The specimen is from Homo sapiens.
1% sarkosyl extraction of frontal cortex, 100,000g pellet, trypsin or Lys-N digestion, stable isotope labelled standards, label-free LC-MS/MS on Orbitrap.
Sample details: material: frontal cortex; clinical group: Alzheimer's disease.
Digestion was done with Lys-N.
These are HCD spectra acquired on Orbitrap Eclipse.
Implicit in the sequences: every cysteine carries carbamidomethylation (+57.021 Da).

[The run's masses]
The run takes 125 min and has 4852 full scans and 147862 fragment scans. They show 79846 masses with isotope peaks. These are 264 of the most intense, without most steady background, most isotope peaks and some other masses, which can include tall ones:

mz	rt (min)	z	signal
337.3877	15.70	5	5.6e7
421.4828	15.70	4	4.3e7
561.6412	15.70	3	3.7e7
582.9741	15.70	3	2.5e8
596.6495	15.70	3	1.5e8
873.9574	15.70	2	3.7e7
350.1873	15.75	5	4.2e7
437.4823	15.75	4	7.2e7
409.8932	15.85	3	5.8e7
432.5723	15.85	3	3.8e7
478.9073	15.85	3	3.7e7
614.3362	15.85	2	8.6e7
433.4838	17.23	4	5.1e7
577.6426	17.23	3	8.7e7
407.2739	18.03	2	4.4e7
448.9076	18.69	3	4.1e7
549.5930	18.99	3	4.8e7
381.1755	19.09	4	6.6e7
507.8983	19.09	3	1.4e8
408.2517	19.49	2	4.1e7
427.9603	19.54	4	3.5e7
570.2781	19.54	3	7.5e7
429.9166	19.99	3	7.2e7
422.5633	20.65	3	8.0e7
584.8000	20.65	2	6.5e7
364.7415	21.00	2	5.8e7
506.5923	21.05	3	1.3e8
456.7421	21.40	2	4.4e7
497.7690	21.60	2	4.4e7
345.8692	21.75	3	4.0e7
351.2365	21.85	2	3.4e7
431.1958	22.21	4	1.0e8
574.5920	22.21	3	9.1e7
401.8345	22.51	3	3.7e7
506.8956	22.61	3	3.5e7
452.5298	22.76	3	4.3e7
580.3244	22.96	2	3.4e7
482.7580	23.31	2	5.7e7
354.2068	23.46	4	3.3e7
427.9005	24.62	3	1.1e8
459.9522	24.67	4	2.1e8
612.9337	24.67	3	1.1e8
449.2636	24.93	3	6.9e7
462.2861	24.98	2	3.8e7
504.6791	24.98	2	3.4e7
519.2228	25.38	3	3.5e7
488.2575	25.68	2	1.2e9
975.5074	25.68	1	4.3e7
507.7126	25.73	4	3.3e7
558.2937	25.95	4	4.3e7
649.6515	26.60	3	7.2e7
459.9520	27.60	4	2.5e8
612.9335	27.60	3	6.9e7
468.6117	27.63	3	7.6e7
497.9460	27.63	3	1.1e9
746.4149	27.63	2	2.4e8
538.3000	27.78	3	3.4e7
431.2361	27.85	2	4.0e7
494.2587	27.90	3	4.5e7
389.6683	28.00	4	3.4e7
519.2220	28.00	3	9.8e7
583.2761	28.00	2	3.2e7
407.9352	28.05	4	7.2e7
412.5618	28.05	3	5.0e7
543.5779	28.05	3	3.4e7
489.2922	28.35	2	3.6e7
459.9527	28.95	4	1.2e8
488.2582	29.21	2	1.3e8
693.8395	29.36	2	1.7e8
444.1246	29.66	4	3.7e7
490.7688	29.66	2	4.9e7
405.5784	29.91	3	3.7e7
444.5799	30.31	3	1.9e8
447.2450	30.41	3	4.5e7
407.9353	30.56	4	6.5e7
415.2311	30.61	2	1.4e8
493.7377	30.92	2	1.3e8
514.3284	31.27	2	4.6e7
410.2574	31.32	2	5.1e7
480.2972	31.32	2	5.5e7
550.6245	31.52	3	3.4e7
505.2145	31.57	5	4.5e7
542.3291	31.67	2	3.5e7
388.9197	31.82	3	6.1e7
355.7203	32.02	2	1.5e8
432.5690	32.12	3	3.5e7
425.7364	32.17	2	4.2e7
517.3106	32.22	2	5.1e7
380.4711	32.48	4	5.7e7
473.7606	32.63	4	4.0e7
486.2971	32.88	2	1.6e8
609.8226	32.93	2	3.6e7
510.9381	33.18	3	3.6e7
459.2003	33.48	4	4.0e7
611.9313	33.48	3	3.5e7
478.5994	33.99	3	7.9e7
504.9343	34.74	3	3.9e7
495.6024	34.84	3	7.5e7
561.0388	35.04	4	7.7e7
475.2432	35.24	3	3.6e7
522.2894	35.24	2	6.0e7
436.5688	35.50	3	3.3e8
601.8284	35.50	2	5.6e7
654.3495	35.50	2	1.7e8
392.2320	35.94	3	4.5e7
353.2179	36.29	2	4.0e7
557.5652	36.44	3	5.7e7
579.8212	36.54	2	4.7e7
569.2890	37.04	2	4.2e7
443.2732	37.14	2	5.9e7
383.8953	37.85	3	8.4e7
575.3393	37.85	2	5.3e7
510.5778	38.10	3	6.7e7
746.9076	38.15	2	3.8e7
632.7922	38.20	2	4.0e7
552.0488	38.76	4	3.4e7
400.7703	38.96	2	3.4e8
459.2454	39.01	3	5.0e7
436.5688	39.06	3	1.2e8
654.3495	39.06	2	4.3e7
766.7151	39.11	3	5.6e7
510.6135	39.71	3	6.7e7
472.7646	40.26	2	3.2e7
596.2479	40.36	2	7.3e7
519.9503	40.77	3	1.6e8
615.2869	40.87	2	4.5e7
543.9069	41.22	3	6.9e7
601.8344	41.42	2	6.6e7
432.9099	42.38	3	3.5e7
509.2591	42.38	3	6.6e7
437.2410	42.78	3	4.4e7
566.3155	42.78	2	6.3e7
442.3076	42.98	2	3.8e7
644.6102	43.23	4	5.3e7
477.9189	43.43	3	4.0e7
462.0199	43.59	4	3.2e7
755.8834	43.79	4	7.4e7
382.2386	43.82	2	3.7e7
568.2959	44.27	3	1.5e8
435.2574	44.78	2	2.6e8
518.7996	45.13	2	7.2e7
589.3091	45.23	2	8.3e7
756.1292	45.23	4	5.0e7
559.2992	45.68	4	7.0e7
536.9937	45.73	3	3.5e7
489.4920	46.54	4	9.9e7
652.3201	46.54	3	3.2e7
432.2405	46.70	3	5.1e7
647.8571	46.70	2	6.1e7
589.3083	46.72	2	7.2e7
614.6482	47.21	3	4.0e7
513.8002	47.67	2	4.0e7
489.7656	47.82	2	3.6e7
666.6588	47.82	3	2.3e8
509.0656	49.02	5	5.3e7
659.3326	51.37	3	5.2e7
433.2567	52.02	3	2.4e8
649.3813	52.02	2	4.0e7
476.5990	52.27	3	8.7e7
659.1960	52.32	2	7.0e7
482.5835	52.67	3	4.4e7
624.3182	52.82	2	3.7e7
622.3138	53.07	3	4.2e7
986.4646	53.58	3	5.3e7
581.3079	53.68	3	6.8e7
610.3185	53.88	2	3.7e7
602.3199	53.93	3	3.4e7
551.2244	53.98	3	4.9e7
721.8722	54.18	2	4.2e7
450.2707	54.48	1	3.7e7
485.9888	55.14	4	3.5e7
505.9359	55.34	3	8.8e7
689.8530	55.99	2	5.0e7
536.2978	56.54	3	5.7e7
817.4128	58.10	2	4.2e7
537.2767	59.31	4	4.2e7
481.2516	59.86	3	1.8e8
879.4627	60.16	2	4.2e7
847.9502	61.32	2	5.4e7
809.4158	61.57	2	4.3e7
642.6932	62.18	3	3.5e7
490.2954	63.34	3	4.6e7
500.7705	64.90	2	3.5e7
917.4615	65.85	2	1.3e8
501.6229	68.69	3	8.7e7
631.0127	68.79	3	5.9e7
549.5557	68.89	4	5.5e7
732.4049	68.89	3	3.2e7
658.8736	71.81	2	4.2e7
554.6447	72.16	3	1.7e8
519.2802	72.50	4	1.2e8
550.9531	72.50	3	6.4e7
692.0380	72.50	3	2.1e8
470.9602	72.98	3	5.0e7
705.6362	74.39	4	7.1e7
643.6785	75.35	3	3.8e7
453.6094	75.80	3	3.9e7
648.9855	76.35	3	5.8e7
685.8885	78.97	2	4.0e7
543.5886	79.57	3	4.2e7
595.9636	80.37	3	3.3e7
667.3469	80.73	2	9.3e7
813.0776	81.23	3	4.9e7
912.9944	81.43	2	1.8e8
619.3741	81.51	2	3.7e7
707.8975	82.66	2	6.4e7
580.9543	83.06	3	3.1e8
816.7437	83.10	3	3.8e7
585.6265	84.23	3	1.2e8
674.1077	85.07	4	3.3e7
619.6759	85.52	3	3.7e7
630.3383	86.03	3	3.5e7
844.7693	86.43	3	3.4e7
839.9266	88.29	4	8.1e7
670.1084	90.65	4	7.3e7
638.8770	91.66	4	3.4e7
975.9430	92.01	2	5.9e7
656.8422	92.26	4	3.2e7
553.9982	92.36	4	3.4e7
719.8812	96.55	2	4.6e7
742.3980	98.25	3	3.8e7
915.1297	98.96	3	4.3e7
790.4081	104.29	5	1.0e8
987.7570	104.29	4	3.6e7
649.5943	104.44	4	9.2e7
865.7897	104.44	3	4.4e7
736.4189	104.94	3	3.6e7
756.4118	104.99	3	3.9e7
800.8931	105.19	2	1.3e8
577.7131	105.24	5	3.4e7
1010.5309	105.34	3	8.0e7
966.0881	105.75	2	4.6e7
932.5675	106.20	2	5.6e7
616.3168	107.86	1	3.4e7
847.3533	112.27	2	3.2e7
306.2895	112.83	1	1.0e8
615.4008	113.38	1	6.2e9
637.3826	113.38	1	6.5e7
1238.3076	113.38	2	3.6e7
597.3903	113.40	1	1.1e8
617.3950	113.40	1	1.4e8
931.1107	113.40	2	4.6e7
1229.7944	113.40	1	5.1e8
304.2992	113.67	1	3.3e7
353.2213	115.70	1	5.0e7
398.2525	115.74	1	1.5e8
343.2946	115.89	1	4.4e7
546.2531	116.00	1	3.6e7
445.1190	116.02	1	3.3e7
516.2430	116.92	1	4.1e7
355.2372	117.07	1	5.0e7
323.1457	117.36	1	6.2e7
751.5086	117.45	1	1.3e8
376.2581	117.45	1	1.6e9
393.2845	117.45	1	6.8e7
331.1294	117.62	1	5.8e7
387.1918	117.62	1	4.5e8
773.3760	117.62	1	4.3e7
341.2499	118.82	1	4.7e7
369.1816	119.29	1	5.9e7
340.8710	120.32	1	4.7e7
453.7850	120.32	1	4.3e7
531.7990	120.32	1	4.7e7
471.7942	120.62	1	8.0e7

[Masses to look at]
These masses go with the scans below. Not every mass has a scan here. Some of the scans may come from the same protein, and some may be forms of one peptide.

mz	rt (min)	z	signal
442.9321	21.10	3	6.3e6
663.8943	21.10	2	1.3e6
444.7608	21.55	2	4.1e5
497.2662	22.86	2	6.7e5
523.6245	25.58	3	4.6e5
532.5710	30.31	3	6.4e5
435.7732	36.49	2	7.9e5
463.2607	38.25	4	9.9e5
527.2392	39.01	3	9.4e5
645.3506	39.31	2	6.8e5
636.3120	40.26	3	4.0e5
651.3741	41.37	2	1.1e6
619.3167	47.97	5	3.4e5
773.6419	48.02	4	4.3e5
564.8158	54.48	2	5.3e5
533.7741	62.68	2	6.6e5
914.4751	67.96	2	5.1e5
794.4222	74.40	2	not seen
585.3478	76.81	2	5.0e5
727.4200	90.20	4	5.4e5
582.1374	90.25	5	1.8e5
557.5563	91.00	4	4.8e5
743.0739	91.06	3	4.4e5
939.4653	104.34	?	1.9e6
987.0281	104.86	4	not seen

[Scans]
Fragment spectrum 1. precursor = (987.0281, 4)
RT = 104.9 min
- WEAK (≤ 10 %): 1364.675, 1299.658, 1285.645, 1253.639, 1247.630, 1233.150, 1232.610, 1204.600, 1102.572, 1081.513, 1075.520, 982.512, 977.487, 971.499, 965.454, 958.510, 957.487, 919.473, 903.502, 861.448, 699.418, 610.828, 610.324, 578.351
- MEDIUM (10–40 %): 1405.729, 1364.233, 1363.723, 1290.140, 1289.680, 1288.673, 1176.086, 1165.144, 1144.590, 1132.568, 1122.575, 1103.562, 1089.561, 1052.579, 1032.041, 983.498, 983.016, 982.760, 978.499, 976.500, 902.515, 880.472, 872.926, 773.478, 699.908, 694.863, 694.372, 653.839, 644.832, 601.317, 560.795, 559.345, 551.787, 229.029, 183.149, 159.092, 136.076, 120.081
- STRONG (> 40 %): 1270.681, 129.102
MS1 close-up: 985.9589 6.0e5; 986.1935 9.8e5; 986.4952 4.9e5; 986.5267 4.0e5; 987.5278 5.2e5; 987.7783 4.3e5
Assigned peaks:
129.102  y_1-H2O
136.076  immonium Y
551.787  b_10-H2O^2
559.345  y_5
560.795  b_10^2
601.317  b_11-H2O^2
610.324  b_11^2
610.828  b_11^2 M+1
644.832  b_12-H2O^2
653.839  b_12^2
694.372  b_13-H2O^2
694.863  b_13-NH3^2
773.478  y_7
880.472  y_25^3
902.515  y_8
977.487  b_28^3
982.512  p-H2O^4
982.760  p-NH3^4
983.016  p-NH3^4 M+1
1102.572  b_10-H2O
1103.562  b_10-NH3
1270.681  y_24^2
1288.673  b_12-H2O
1289.680  b_12-H2O M+1
1363.723  y_26^2
1364.233  y_26^2 M+1
1405.729  b_13
Top hit: KALRTDYNASVSVPDSSGPERILSISADIETIGEILK - 0.60

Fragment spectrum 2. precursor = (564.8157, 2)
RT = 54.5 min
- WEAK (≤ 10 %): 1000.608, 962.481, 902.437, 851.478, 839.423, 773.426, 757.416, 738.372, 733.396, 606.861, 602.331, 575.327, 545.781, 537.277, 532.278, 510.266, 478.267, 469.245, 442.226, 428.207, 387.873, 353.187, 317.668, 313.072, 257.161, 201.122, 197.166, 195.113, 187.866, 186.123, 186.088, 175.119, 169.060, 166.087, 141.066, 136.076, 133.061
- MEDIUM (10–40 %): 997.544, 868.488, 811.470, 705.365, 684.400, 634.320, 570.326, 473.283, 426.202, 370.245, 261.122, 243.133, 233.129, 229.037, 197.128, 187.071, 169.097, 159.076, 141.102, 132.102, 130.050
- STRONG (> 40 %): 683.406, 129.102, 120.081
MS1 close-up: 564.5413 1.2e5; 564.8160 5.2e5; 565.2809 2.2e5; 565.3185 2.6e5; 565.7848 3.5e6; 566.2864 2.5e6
Assigned peaks:
132.102  y_1
243.133  y_2-H2O
257.161  b_2
370.245  b_3
428.207  y_4-H2O
570.326  b_5
683.406  b_6
811.470  b_7
868.488  b_8
997.544  b_9
Top hit: KQIEALQGEL - 0.99

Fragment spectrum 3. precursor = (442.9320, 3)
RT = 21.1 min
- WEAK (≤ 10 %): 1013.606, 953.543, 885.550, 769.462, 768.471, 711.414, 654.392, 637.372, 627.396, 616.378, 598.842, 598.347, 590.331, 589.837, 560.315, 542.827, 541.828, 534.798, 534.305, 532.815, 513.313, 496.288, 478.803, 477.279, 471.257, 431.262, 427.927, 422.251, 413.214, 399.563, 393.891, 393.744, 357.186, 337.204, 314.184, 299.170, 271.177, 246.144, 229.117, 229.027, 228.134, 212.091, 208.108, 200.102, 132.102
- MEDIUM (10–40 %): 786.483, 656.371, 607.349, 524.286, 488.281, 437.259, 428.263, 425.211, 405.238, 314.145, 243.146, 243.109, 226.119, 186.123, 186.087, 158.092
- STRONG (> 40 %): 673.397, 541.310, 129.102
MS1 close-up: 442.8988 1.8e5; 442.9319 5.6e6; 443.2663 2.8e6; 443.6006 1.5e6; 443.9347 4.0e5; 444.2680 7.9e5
Assigned peaks:
132.102  y_1
158.092  internal NA-CO
186.087  internal NA
186.123  internal GK
200.102  internal AGA
226.119  b_2-NH3
228.134  y_2-H2O
229.117  y_2-NH3
243.109  internal NAG
243.146  b_2
246.144  y_2
299.170  internal AGAV
314.145  internal NAGA
314.184  b_3
337.204  y_7^2
357.186  internal GGKN
393.744  y_8^2
425.211  b_5-NH3
431.262  y_4
437.259  p-NH3^3
471.257  y_5-NH3
477.279  b_11^2
478.803  y_10^2
488.281  y_5
513.313  a_6
524.286  b_6-NH3
532.815  b_12-NH3^2
534.305  y_12-NH3^2
541.310  b_6
542.827  y_12^2
589.837  b_13-NH3^2
598.347  b_13^2
616.378  y_6
637.372  b_7-NH3
654.392  b_7
656.371  y_7-NH3
673.397  y_7
711.414  b_8
769.462  y_8-NH3
786.483  y_8
885.550  y_9
953.543  b_11
1013.606  y_11
Top hit: KNAGAVIGKGGKNI - 0.99

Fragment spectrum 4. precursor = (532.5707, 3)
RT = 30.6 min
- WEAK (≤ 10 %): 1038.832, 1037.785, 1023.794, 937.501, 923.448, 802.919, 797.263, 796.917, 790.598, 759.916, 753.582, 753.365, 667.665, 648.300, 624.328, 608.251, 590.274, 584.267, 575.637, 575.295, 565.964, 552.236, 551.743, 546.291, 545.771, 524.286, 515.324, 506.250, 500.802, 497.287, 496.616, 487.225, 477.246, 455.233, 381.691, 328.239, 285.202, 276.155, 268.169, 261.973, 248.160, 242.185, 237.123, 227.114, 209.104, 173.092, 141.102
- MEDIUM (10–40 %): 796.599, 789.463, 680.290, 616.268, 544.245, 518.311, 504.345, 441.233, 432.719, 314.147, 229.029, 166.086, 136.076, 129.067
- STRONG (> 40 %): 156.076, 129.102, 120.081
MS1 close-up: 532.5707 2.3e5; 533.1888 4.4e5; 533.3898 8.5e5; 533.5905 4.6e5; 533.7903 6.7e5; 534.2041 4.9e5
Assigned peaks:
120.081  immonium F
166.086  y_1
237.123  y_2
285.202  b_2
487.225  b_8^2
551.743  b_9^2
616.268  b_10^2
680.290  b_11^2
Top hit: KRPAEDM[+15.9949]EEEQAF - 0.99

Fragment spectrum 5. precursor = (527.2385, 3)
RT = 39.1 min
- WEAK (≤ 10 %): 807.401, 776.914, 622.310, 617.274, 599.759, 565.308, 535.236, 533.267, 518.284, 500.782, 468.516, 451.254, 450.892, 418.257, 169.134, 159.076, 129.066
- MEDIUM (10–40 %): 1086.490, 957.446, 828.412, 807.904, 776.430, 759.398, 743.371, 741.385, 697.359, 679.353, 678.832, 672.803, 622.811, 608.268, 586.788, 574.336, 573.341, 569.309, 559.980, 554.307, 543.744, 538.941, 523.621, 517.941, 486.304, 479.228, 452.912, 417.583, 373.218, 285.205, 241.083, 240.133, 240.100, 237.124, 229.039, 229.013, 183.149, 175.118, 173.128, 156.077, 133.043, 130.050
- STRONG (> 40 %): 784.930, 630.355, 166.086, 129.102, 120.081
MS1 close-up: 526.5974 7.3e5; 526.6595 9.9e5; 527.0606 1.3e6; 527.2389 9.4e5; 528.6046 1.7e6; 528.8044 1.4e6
Relative to scan 4, the neutral mass is about 16.00 Da lighter. Shared peaks include scan 4's b_2, y_1 and y_2. Shifted by that mass, divided by the ion's charge: scan 4's b_8^2 to 479.228, b_9^2 to 543.744, b_10^2 to 608.268.
Assigned peaks:
120.081  immonium F
166.086  y_1
237.124  y_2
285.205  b_2
479.228  b_8^2
535.236  b_9-NH3^2
543.744  b_9^2
565.308  b_5-NH3
599.759  b_10-NH3^2
608.268  b_10^2
679.353  b_6-H2O
697.359  b_6
828.412  b_7
957.446  b_8
1086.490  b_9
Top hit: KRPAEDMEEEQAF - 0.99

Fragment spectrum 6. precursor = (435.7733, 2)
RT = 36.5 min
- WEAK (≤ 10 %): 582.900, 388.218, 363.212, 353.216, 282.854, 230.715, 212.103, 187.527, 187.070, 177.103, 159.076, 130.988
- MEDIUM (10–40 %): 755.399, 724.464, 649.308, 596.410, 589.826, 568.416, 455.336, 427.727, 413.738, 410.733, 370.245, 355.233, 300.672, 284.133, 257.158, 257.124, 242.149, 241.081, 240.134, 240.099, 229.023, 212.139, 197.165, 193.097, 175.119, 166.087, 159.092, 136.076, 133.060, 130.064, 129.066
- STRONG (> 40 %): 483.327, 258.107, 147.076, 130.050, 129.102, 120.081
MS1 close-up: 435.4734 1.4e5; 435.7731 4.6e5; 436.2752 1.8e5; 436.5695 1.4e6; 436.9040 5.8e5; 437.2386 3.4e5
Assigned peaks:
129.066  y_1-H2O
130.050  y_1-NH3
147.076  y_1
240.134  b_2-NH3
257.124  y_2-H2O
257.158  b_2
258.107  y_2-NH3
353.216  b_3-NH3
355.233  internal QLL
370.245  b_3
388.218  y_3
483.327  b_4
568.416  a_5
596.410  b_5
724.464  b_6
Top hit: KQLLIQQ - 0.80

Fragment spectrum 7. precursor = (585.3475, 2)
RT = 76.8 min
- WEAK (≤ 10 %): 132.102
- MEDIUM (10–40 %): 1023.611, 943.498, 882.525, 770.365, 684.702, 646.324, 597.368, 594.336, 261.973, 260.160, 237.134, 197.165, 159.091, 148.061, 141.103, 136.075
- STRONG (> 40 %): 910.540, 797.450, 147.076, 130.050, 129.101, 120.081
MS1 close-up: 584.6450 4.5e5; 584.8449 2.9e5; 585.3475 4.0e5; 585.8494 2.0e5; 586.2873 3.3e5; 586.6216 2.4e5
Assigned peaks:
130.050  y_1-NH3
147.076  y_1
260.160  y_2
597.368  b_5
797.450  b_7
910.540  b_8
1023.611  b_9
Top hit: KIQNLEALLQ - 0.90

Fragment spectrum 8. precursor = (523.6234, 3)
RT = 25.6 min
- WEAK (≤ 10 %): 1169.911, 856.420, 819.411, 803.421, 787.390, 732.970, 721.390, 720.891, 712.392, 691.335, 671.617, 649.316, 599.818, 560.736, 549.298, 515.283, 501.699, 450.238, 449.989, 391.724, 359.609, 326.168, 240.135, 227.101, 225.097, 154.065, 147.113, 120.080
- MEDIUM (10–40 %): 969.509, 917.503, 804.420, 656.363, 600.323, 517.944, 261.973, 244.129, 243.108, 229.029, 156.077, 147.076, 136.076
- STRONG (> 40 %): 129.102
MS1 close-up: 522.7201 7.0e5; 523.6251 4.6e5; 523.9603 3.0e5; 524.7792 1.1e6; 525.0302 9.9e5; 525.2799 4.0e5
Assigned peaks:
156.077  y_1
225.097  y_2-H2O
240.135  b_2-H2O
243.108  y_2
517.944  p-NH3^3
549.298  y_9^2
599.818  y_10^2
600.323  y_10^2 M+1
656.363  y_11^2
720.891  y_12^2
721.390  y_12^2 M+1
856.420  y_7
969.509  y_8
Top hit: KEITKLNEELKSH - 0.99

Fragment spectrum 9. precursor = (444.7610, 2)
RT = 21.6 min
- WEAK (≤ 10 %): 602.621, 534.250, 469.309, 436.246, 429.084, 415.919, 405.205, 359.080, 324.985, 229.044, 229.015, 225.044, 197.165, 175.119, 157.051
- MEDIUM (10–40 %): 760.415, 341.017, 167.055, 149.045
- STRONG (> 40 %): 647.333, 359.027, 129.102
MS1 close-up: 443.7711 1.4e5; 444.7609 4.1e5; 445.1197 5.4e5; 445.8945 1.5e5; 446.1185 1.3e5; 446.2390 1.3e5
Assigned peaks:
175.119  y_1
405.205  y_3
436.246  p-NH3^2
534.250  y_4
647.333  y_5
760.415  y_6
Top hit: KLLETER - 0.80 or KLLEERT - 0.15

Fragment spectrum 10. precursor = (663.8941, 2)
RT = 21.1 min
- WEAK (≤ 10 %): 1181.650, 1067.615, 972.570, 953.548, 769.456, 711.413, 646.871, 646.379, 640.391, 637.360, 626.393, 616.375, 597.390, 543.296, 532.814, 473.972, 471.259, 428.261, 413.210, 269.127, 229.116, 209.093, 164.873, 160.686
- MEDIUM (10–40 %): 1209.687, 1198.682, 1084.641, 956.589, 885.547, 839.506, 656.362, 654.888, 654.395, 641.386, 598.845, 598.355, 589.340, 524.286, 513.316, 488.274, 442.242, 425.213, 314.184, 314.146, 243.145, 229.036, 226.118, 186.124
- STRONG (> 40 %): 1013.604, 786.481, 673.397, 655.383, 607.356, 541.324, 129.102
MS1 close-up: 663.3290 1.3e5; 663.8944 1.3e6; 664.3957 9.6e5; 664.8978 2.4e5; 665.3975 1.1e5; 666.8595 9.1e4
Same neutral mass as scan 3, in a different charge state and at about the same time. Recurring here: scan 3's b_11, b_13^2, y_5, y_6, y_7, y_8, y_9 and y_11.
Assigned peaks:
186.124  internal GK
226.118  b_2-NH3
229.116  y_2-NH3
243.145  b_2
314.146  internal NAGA
314.184  b_3
425.213  b_5-NH3
442.242  b_5
471.259  y_5-NH3
488.274  y_5
524.286  b_6-NH3
532.814  b_12-NH3^2
541.324  b_12^2
589.340  b_13-H2O^2
598.355  b_13^2
616.375  y_6
626.393  a_7
637.360  b_7-NH3
654.395  b_7
654.888  p-H2O^2
655.383  p-NH3^2
656.362  y_7-NH3
673.397  y_7
711.413  b_8
769.456  y_8-NH3
786.481  y_8
839.506  b_9
885.547  y_9
953.548  b_11
956.589  y_10
1013.604  y_11
1067.615  y_12-NH3
1084.641  y_12
1181.650  y_13-NH3
1198.682  y_13
Top hit: KNAGAVIGKGGKNI - 0.99

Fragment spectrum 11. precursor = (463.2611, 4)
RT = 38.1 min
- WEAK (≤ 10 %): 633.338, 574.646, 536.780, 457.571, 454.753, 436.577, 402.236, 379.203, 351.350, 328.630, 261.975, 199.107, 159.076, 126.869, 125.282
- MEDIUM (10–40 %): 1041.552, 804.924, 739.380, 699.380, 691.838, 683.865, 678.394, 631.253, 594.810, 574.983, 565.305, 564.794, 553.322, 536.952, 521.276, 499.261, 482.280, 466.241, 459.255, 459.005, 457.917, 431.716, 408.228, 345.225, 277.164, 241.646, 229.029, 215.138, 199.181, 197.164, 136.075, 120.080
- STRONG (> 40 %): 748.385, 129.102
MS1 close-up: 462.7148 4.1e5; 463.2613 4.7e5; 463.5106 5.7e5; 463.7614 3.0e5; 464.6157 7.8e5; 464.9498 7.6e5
Assigned peaks:
241.646  y_4^2
277.164  y_5^2
345.225  y_3
459.005  p-NH3^4
459.255  p-NH3^4 M+1
482.280  y_4
499.261  y_13^3
536.952  y_14^3
553.322  y_5
574.646  y_15^3
574.983  y_15^3 M+1
633.338  y_11^2
683.865  y_12^2
739.380  y_7
748.385  y_13^2
804.924  y_14^2
Top hit: KLLETERQLGEAHGRL - 0.99

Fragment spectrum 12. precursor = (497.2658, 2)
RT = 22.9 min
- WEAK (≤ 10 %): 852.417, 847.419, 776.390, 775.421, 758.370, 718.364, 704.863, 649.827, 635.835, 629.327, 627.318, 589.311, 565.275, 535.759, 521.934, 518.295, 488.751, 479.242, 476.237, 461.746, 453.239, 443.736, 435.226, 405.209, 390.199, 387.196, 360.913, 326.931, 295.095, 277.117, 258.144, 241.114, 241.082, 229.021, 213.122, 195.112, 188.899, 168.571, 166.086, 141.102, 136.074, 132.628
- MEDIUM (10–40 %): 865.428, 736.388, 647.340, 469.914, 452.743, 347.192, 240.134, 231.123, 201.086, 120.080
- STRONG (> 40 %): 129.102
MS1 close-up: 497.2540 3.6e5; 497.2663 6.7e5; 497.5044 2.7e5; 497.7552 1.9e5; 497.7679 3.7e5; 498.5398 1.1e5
Assigned peaks:
120.080  immonium F
201.086  y_2-H2O
240.134  b_2-H2O
241.114  b_2-NH3
258.144  b_2
277.117  internal EF
347.192  y_3
387.196  b_3-H2O
390.199  internal EFI
405.209  b_3
443.736  b_7-H2O^2
452.743  b_7^2
476.237  y_4
488.751  p-NH3^2
518.295  b_4
589.311  y_5
629.327  b_5-H2O
647.340  b_5
718.364  y_6-H2O
736.388  y_6
775.421  b_6
847.419  y_7-H2O
865.428  y_7
Top hit: KEFIEKEA - 0.99

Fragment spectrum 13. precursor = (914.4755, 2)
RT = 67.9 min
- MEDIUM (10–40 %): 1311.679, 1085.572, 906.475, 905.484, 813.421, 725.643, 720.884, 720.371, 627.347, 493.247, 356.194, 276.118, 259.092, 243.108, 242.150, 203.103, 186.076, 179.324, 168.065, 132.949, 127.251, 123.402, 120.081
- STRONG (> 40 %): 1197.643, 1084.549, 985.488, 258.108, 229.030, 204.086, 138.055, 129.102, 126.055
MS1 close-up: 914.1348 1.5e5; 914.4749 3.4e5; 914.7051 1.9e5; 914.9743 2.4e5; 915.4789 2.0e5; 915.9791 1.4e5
Assigned peaks:
258.108  y_2-H2O
259.092  y_2-NH3
276.118  y_2
493.247  b_10^2
627.347  b_6
720.371  b_14^2
813.421  b_8
985.488  b_10
1084.549  b_11
1197.643  b_12
1311.679  b_13
Top hit: KIQAGEGETAVLNQLQE - 0.99

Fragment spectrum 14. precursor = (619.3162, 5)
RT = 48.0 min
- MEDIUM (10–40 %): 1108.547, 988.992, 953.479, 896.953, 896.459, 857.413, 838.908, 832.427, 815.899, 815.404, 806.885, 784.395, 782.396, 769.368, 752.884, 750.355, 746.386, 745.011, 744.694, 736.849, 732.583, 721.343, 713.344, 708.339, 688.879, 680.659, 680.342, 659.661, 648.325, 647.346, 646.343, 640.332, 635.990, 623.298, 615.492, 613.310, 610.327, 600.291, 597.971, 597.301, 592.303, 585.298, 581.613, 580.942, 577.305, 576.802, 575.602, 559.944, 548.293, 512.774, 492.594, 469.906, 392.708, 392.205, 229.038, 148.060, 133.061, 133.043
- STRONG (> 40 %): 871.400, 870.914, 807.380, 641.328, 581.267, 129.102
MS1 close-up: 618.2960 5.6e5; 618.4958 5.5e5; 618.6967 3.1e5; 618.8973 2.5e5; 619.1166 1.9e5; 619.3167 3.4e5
Assigned peaks:
133.061  y_1
585.298  y_10-NH3^2
597.971  b_16^3
635.990  b_17^3
659.661  b_18^3
688.879  b_12^2
746.386  b_13^2
832.427  b_15^2
896.459  b_16^2
896.953  b_16^2 M+1
953.479  b_17^2
988.992  b_18^2
Top hit: KTAQRADLQNHLDTAQNALQDKQQELN via the M+1 peak - 0.90

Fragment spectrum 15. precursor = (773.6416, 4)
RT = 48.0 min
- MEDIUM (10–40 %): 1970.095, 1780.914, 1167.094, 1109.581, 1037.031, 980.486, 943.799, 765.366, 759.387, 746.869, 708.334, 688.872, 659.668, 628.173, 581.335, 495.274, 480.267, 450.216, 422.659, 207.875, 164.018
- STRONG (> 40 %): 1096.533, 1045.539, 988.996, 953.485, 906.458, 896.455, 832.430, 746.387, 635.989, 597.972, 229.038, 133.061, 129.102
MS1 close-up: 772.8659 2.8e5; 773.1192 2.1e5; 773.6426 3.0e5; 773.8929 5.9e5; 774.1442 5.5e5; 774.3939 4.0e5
Assigned peaks:
133.061  y_1
597.972  b_16^3
635.989  b_17^3
659.668  b_18^3
688.872  b_12^2
746.387  b_13^2
832.430  b_15^2
896.455  b_16^2
906.458  b_24^3
953.485  b_17^2
980.486  b_18-NH3^2
988.996  b_18^2
1037.031  b_19-NH3^2
1045.539  b_19^2
1109.581  b_20^2
1167.094  b_21^2
Top hit: KTAQRADLQNHLDTAQNALQDKQQELN - 0.90

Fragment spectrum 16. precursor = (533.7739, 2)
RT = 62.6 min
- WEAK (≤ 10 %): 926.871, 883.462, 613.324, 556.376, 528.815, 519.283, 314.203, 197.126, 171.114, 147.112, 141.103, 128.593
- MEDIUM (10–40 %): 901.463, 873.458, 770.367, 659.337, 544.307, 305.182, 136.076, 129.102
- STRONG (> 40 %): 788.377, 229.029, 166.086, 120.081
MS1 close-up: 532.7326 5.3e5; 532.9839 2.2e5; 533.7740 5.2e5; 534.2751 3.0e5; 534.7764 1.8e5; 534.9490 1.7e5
Assigned peaks:
120.081  immonium F
166.086  y_1
171.114  internal LG
544.307  b_6
659.337  b_7
770.367  b_8-H2O
788.377  b_8
901.463  b_9
Top hit: KSLGSADELF - 0.90

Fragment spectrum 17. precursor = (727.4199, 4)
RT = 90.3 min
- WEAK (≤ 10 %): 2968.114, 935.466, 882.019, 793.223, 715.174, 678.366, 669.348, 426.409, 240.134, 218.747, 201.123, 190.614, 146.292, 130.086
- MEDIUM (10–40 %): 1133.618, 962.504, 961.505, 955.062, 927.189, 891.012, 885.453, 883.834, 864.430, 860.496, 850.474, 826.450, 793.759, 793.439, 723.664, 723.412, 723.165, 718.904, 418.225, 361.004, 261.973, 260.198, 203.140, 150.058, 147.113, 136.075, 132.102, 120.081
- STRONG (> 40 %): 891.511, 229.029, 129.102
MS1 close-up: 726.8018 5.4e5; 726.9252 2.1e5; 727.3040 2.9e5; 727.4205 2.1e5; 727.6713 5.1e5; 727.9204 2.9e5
Assigned peaks:
129.102  y_1-H2O
130.086  y_1-NH3
147.113  y_1
240.134  b_2-H2O
260.198  y_2
723.165  p-NH3^4
723.412  p-NH3^4 M+1
723.664  p-NH3^4 M+2
793.439  b_21^3
826.450  b_22^3
882.019  y_16-H2O^2
883.834  y_24^3
885.453  b_8
891.012  y_16^2
891.511  y_16^2 M+1
955.062  y_17^2
Top hit: KEATVIQDLKTELLQRPGIEDVAVLK - 0.90

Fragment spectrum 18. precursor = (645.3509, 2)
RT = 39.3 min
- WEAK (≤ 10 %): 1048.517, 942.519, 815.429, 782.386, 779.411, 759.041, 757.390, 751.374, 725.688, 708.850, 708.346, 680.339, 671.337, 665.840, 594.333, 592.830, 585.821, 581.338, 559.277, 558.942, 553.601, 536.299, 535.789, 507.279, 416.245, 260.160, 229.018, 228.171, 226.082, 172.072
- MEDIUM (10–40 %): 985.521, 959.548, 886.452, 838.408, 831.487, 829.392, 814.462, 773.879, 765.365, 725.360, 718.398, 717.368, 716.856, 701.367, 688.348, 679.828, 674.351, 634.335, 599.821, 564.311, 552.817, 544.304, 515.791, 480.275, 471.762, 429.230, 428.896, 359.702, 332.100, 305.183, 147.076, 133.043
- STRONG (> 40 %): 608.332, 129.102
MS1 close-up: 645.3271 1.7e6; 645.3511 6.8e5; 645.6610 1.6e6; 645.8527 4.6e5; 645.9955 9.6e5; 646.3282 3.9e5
Assigned peaks:
305.183  y_3
592.830  b_11^2
886.452  b_8
985.521  b_9
1048.517  y_10
Top hit: KLEADSLEVKAS - 0.90

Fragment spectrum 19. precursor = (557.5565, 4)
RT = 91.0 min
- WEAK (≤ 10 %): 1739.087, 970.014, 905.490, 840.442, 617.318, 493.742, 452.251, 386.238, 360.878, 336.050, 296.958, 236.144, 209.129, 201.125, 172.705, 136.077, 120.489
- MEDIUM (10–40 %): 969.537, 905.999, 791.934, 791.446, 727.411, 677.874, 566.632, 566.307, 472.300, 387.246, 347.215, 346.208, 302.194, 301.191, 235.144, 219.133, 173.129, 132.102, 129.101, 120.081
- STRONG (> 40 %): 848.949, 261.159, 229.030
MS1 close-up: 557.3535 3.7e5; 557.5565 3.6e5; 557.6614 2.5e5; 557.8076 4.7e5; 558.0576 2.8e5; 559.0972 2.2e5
Assigned peaks:
132.102  y_1
201.125  y_2-H2O
219.133  y_2
452.251  b_11^3
566.307  b_14^3
677.874  b_11^2
727.411  b_12^2
791.446  b_13^2
840.442  b_14-NH3^2
848.949  b_14^2
905.490  b_15^2
905.999  b_15^2 M+1
969.537  b_16^2
Top hit: KRDDVTLLRQEVQDLQASL - 0.90

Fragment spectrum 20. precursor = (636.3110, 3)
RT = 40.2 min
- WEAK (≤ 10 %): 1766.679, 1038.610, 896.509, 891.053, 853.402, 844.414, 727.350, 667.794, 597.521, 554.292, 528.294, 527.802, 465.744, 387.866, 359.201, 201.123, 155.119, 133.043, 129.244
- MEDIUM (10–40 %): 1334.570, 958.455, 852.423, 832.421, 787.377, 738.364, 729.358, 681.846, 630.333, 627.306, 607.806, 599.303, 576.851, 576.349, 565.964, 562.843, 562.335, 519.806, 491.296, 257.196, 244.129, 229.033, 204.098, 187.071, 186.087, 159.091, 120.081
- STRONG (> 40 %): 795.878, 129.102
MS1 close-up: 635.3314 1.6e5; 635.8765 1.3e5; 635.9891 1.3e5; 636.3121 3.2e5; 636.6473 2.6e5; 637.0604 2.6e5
Assigned peaks:
120.081  immonium F
129.102  b_2^2
133.043  immonium C(cam)
186.087  y_2-H2O
187.071  y_2-NH3
204.098  y_2
257.196  b_2
527.802  b_9^2
599.303  b_10-NH3^2
607.806  b_10^2
727.350  internal PVRVCD
729.358  b_12-H2O^2
738.364  b_12^2
787.377  b_13-NH3^2
795.878  b_13^2
852.423  b_14^2
Top hit: KKPVRVCDACFNDLQG - 0.90

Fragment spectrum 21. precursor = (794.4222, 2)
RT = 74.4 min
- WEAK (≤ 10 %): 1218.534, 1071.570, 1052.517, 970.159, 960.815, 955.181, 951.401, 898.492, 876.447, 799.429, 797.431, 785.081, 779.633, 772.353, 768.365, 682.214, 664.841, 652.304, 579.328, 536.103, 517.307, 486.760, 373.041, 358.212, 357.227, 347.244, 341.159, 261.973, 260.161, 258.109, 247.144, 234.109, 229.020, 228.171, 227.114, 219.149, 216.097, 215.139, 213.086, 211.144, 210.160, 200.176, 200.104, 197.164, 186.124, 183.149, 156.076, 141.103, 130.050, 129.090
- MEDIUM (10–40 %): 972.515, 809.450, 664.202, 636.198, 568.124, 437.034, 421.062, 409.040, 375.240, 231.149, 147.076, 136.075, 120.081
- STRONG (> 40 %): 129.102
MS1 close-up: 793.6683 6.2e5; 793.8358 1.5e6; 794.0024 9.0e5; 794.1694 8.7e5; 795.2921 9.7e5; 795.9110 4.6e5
Assigned peaks:
130.050  y_1-NH3
136.075  immonium Y
147.076  y_1
186.124  b_2
260.161  y_2
486.760  b_9^2
664.841  b_12^2
809.450  b_8
972.515  b_9
1071.570  b_10
Top hit: KGPQEVAVYVQELQ - 0.90
Likely also present: KLGVTANDVKNVIIWGNHSSTQYPDVNHA, charge 4, m/z 795.16; its peaks: y_2 227.114, y_3 341.159, y_6 652.304, b_8 799.429, b_9 898.492, y_11 1218.534

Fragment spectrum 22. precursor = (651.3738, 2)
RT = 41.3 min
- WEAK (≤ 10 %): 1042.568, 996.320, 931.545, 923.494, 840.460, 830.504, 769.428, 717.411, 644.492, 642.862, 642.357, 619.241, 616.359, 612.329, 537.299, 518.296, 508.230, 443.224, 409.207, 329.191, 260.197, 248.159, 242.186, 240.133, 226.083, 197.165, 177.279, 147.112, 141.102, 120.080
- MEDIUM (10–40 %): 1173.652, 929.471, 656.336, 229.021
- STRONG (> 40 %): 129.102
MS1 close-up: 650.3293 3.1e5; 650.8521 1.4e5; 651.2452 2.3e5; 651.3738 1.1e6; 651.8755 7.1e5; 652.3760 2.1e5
Assigned peaks:
129.102  y_1-H2O
147.112  y_1
242.186  y_2-H2O
260.197  y_2
616.359  y_5
642.357  p-H2O^2
642.862  p-NH3^2
717.411  y_6
830.504  y_7
929.471  b_8
931.545  y_8
1042.568  b_9
1173.652  y_10
Top hit: KNQTLTENLLK - 0.99

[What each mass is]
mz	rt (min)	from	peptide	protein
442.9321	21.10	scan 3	KNAGAVIGKGGKNI	HNRNPK
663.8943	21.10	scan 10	KNAGAVIGKGGKNI	HNRNPK
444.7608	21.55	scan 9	KLLETER (uncertain)	EEA1 (or a close relative), if the peptide is right
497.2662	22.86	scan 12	KEFIEKEA	EEA1
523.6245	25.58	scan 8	KEITKLNEELKSH	EEA1
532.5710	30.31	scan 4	KRPAEDM[+15.9949]EEEQAF	HNRNPK
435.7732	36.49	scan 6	KQLLIQQ (uncertain)	EEA1, if the peptide is right
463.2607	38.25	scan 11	KLLETERQLGEAHGRL	EEA1
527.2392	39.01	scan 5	KRPAEDMEEEQAF	HNRNPK
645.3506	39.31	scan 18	KLEADSLEVKAS	EEA1
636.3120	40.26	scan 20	KKPVRVCDACFNDLQG	EEA1
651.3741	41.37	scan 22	KNQTLTENLLK	EEA1
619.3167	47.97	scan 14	KTAQRADLQNHLDTAQNALQDKQQELN via the M+1 peak	EEA1
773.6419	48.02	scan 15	KTAQRADLQNHLDTAQNALQDKQQELN	EEA1
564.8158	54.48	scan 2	KQIEALQGEL	EEA1
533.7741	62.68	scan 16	KSLGSADELF	EEA1
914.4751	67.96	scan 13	KIQAGEGETAVLNQLQE	EEA1
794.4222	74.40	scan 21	KGPQEVAVYVQELQ	EEA1
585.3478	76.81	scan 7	KIQNLEALLQ	EEA1
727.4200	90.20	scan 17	KEATVIQDLKTELLQRPGIEDVAVLK	EEA1
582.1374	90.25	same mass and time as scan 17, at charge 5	KEATVIQDLKTELLQRPGIEDVAVLK	EEA1
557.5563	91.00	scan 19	KRDDVTLLRQEVQDLQASL	EEA1
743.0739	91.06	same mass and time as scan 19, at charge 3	KRDDVTLLRQEVQDLQASL	EEA1
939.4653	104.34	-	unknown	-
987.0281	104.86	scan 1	KALRTDYNASVSVPDSSGPERILSISADIETIGEILK (uncertain)	HNRNPK, if the peptide is right

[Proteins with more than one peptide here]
- Scans 2, 7, 8, 11, 12, 13, 14, 15, 16, 17, 18, 19, 20, 21 and 22: 14 peptides of Early endosome antigen 1 (EEA1, Q15075). These scans cover residues 48-57, 81-99, 202-227, 278-291, 303-313, 422-437, 524-533, 552-568, 658-684, 734-745, 973-982, 1138-1150, 1209-1216 and 1396-1411 of its 1411 residues. Scans 6 and 9 may belong here too.
- Scans 3, 4, 5 and 10: 2 peptides of Heterogeneous nuclear ribonucleoprotein K (HNRNPK, P61978). These scans cover residues 21-33 and 52-65 of its 463 residues. Scan 1 may belong here too.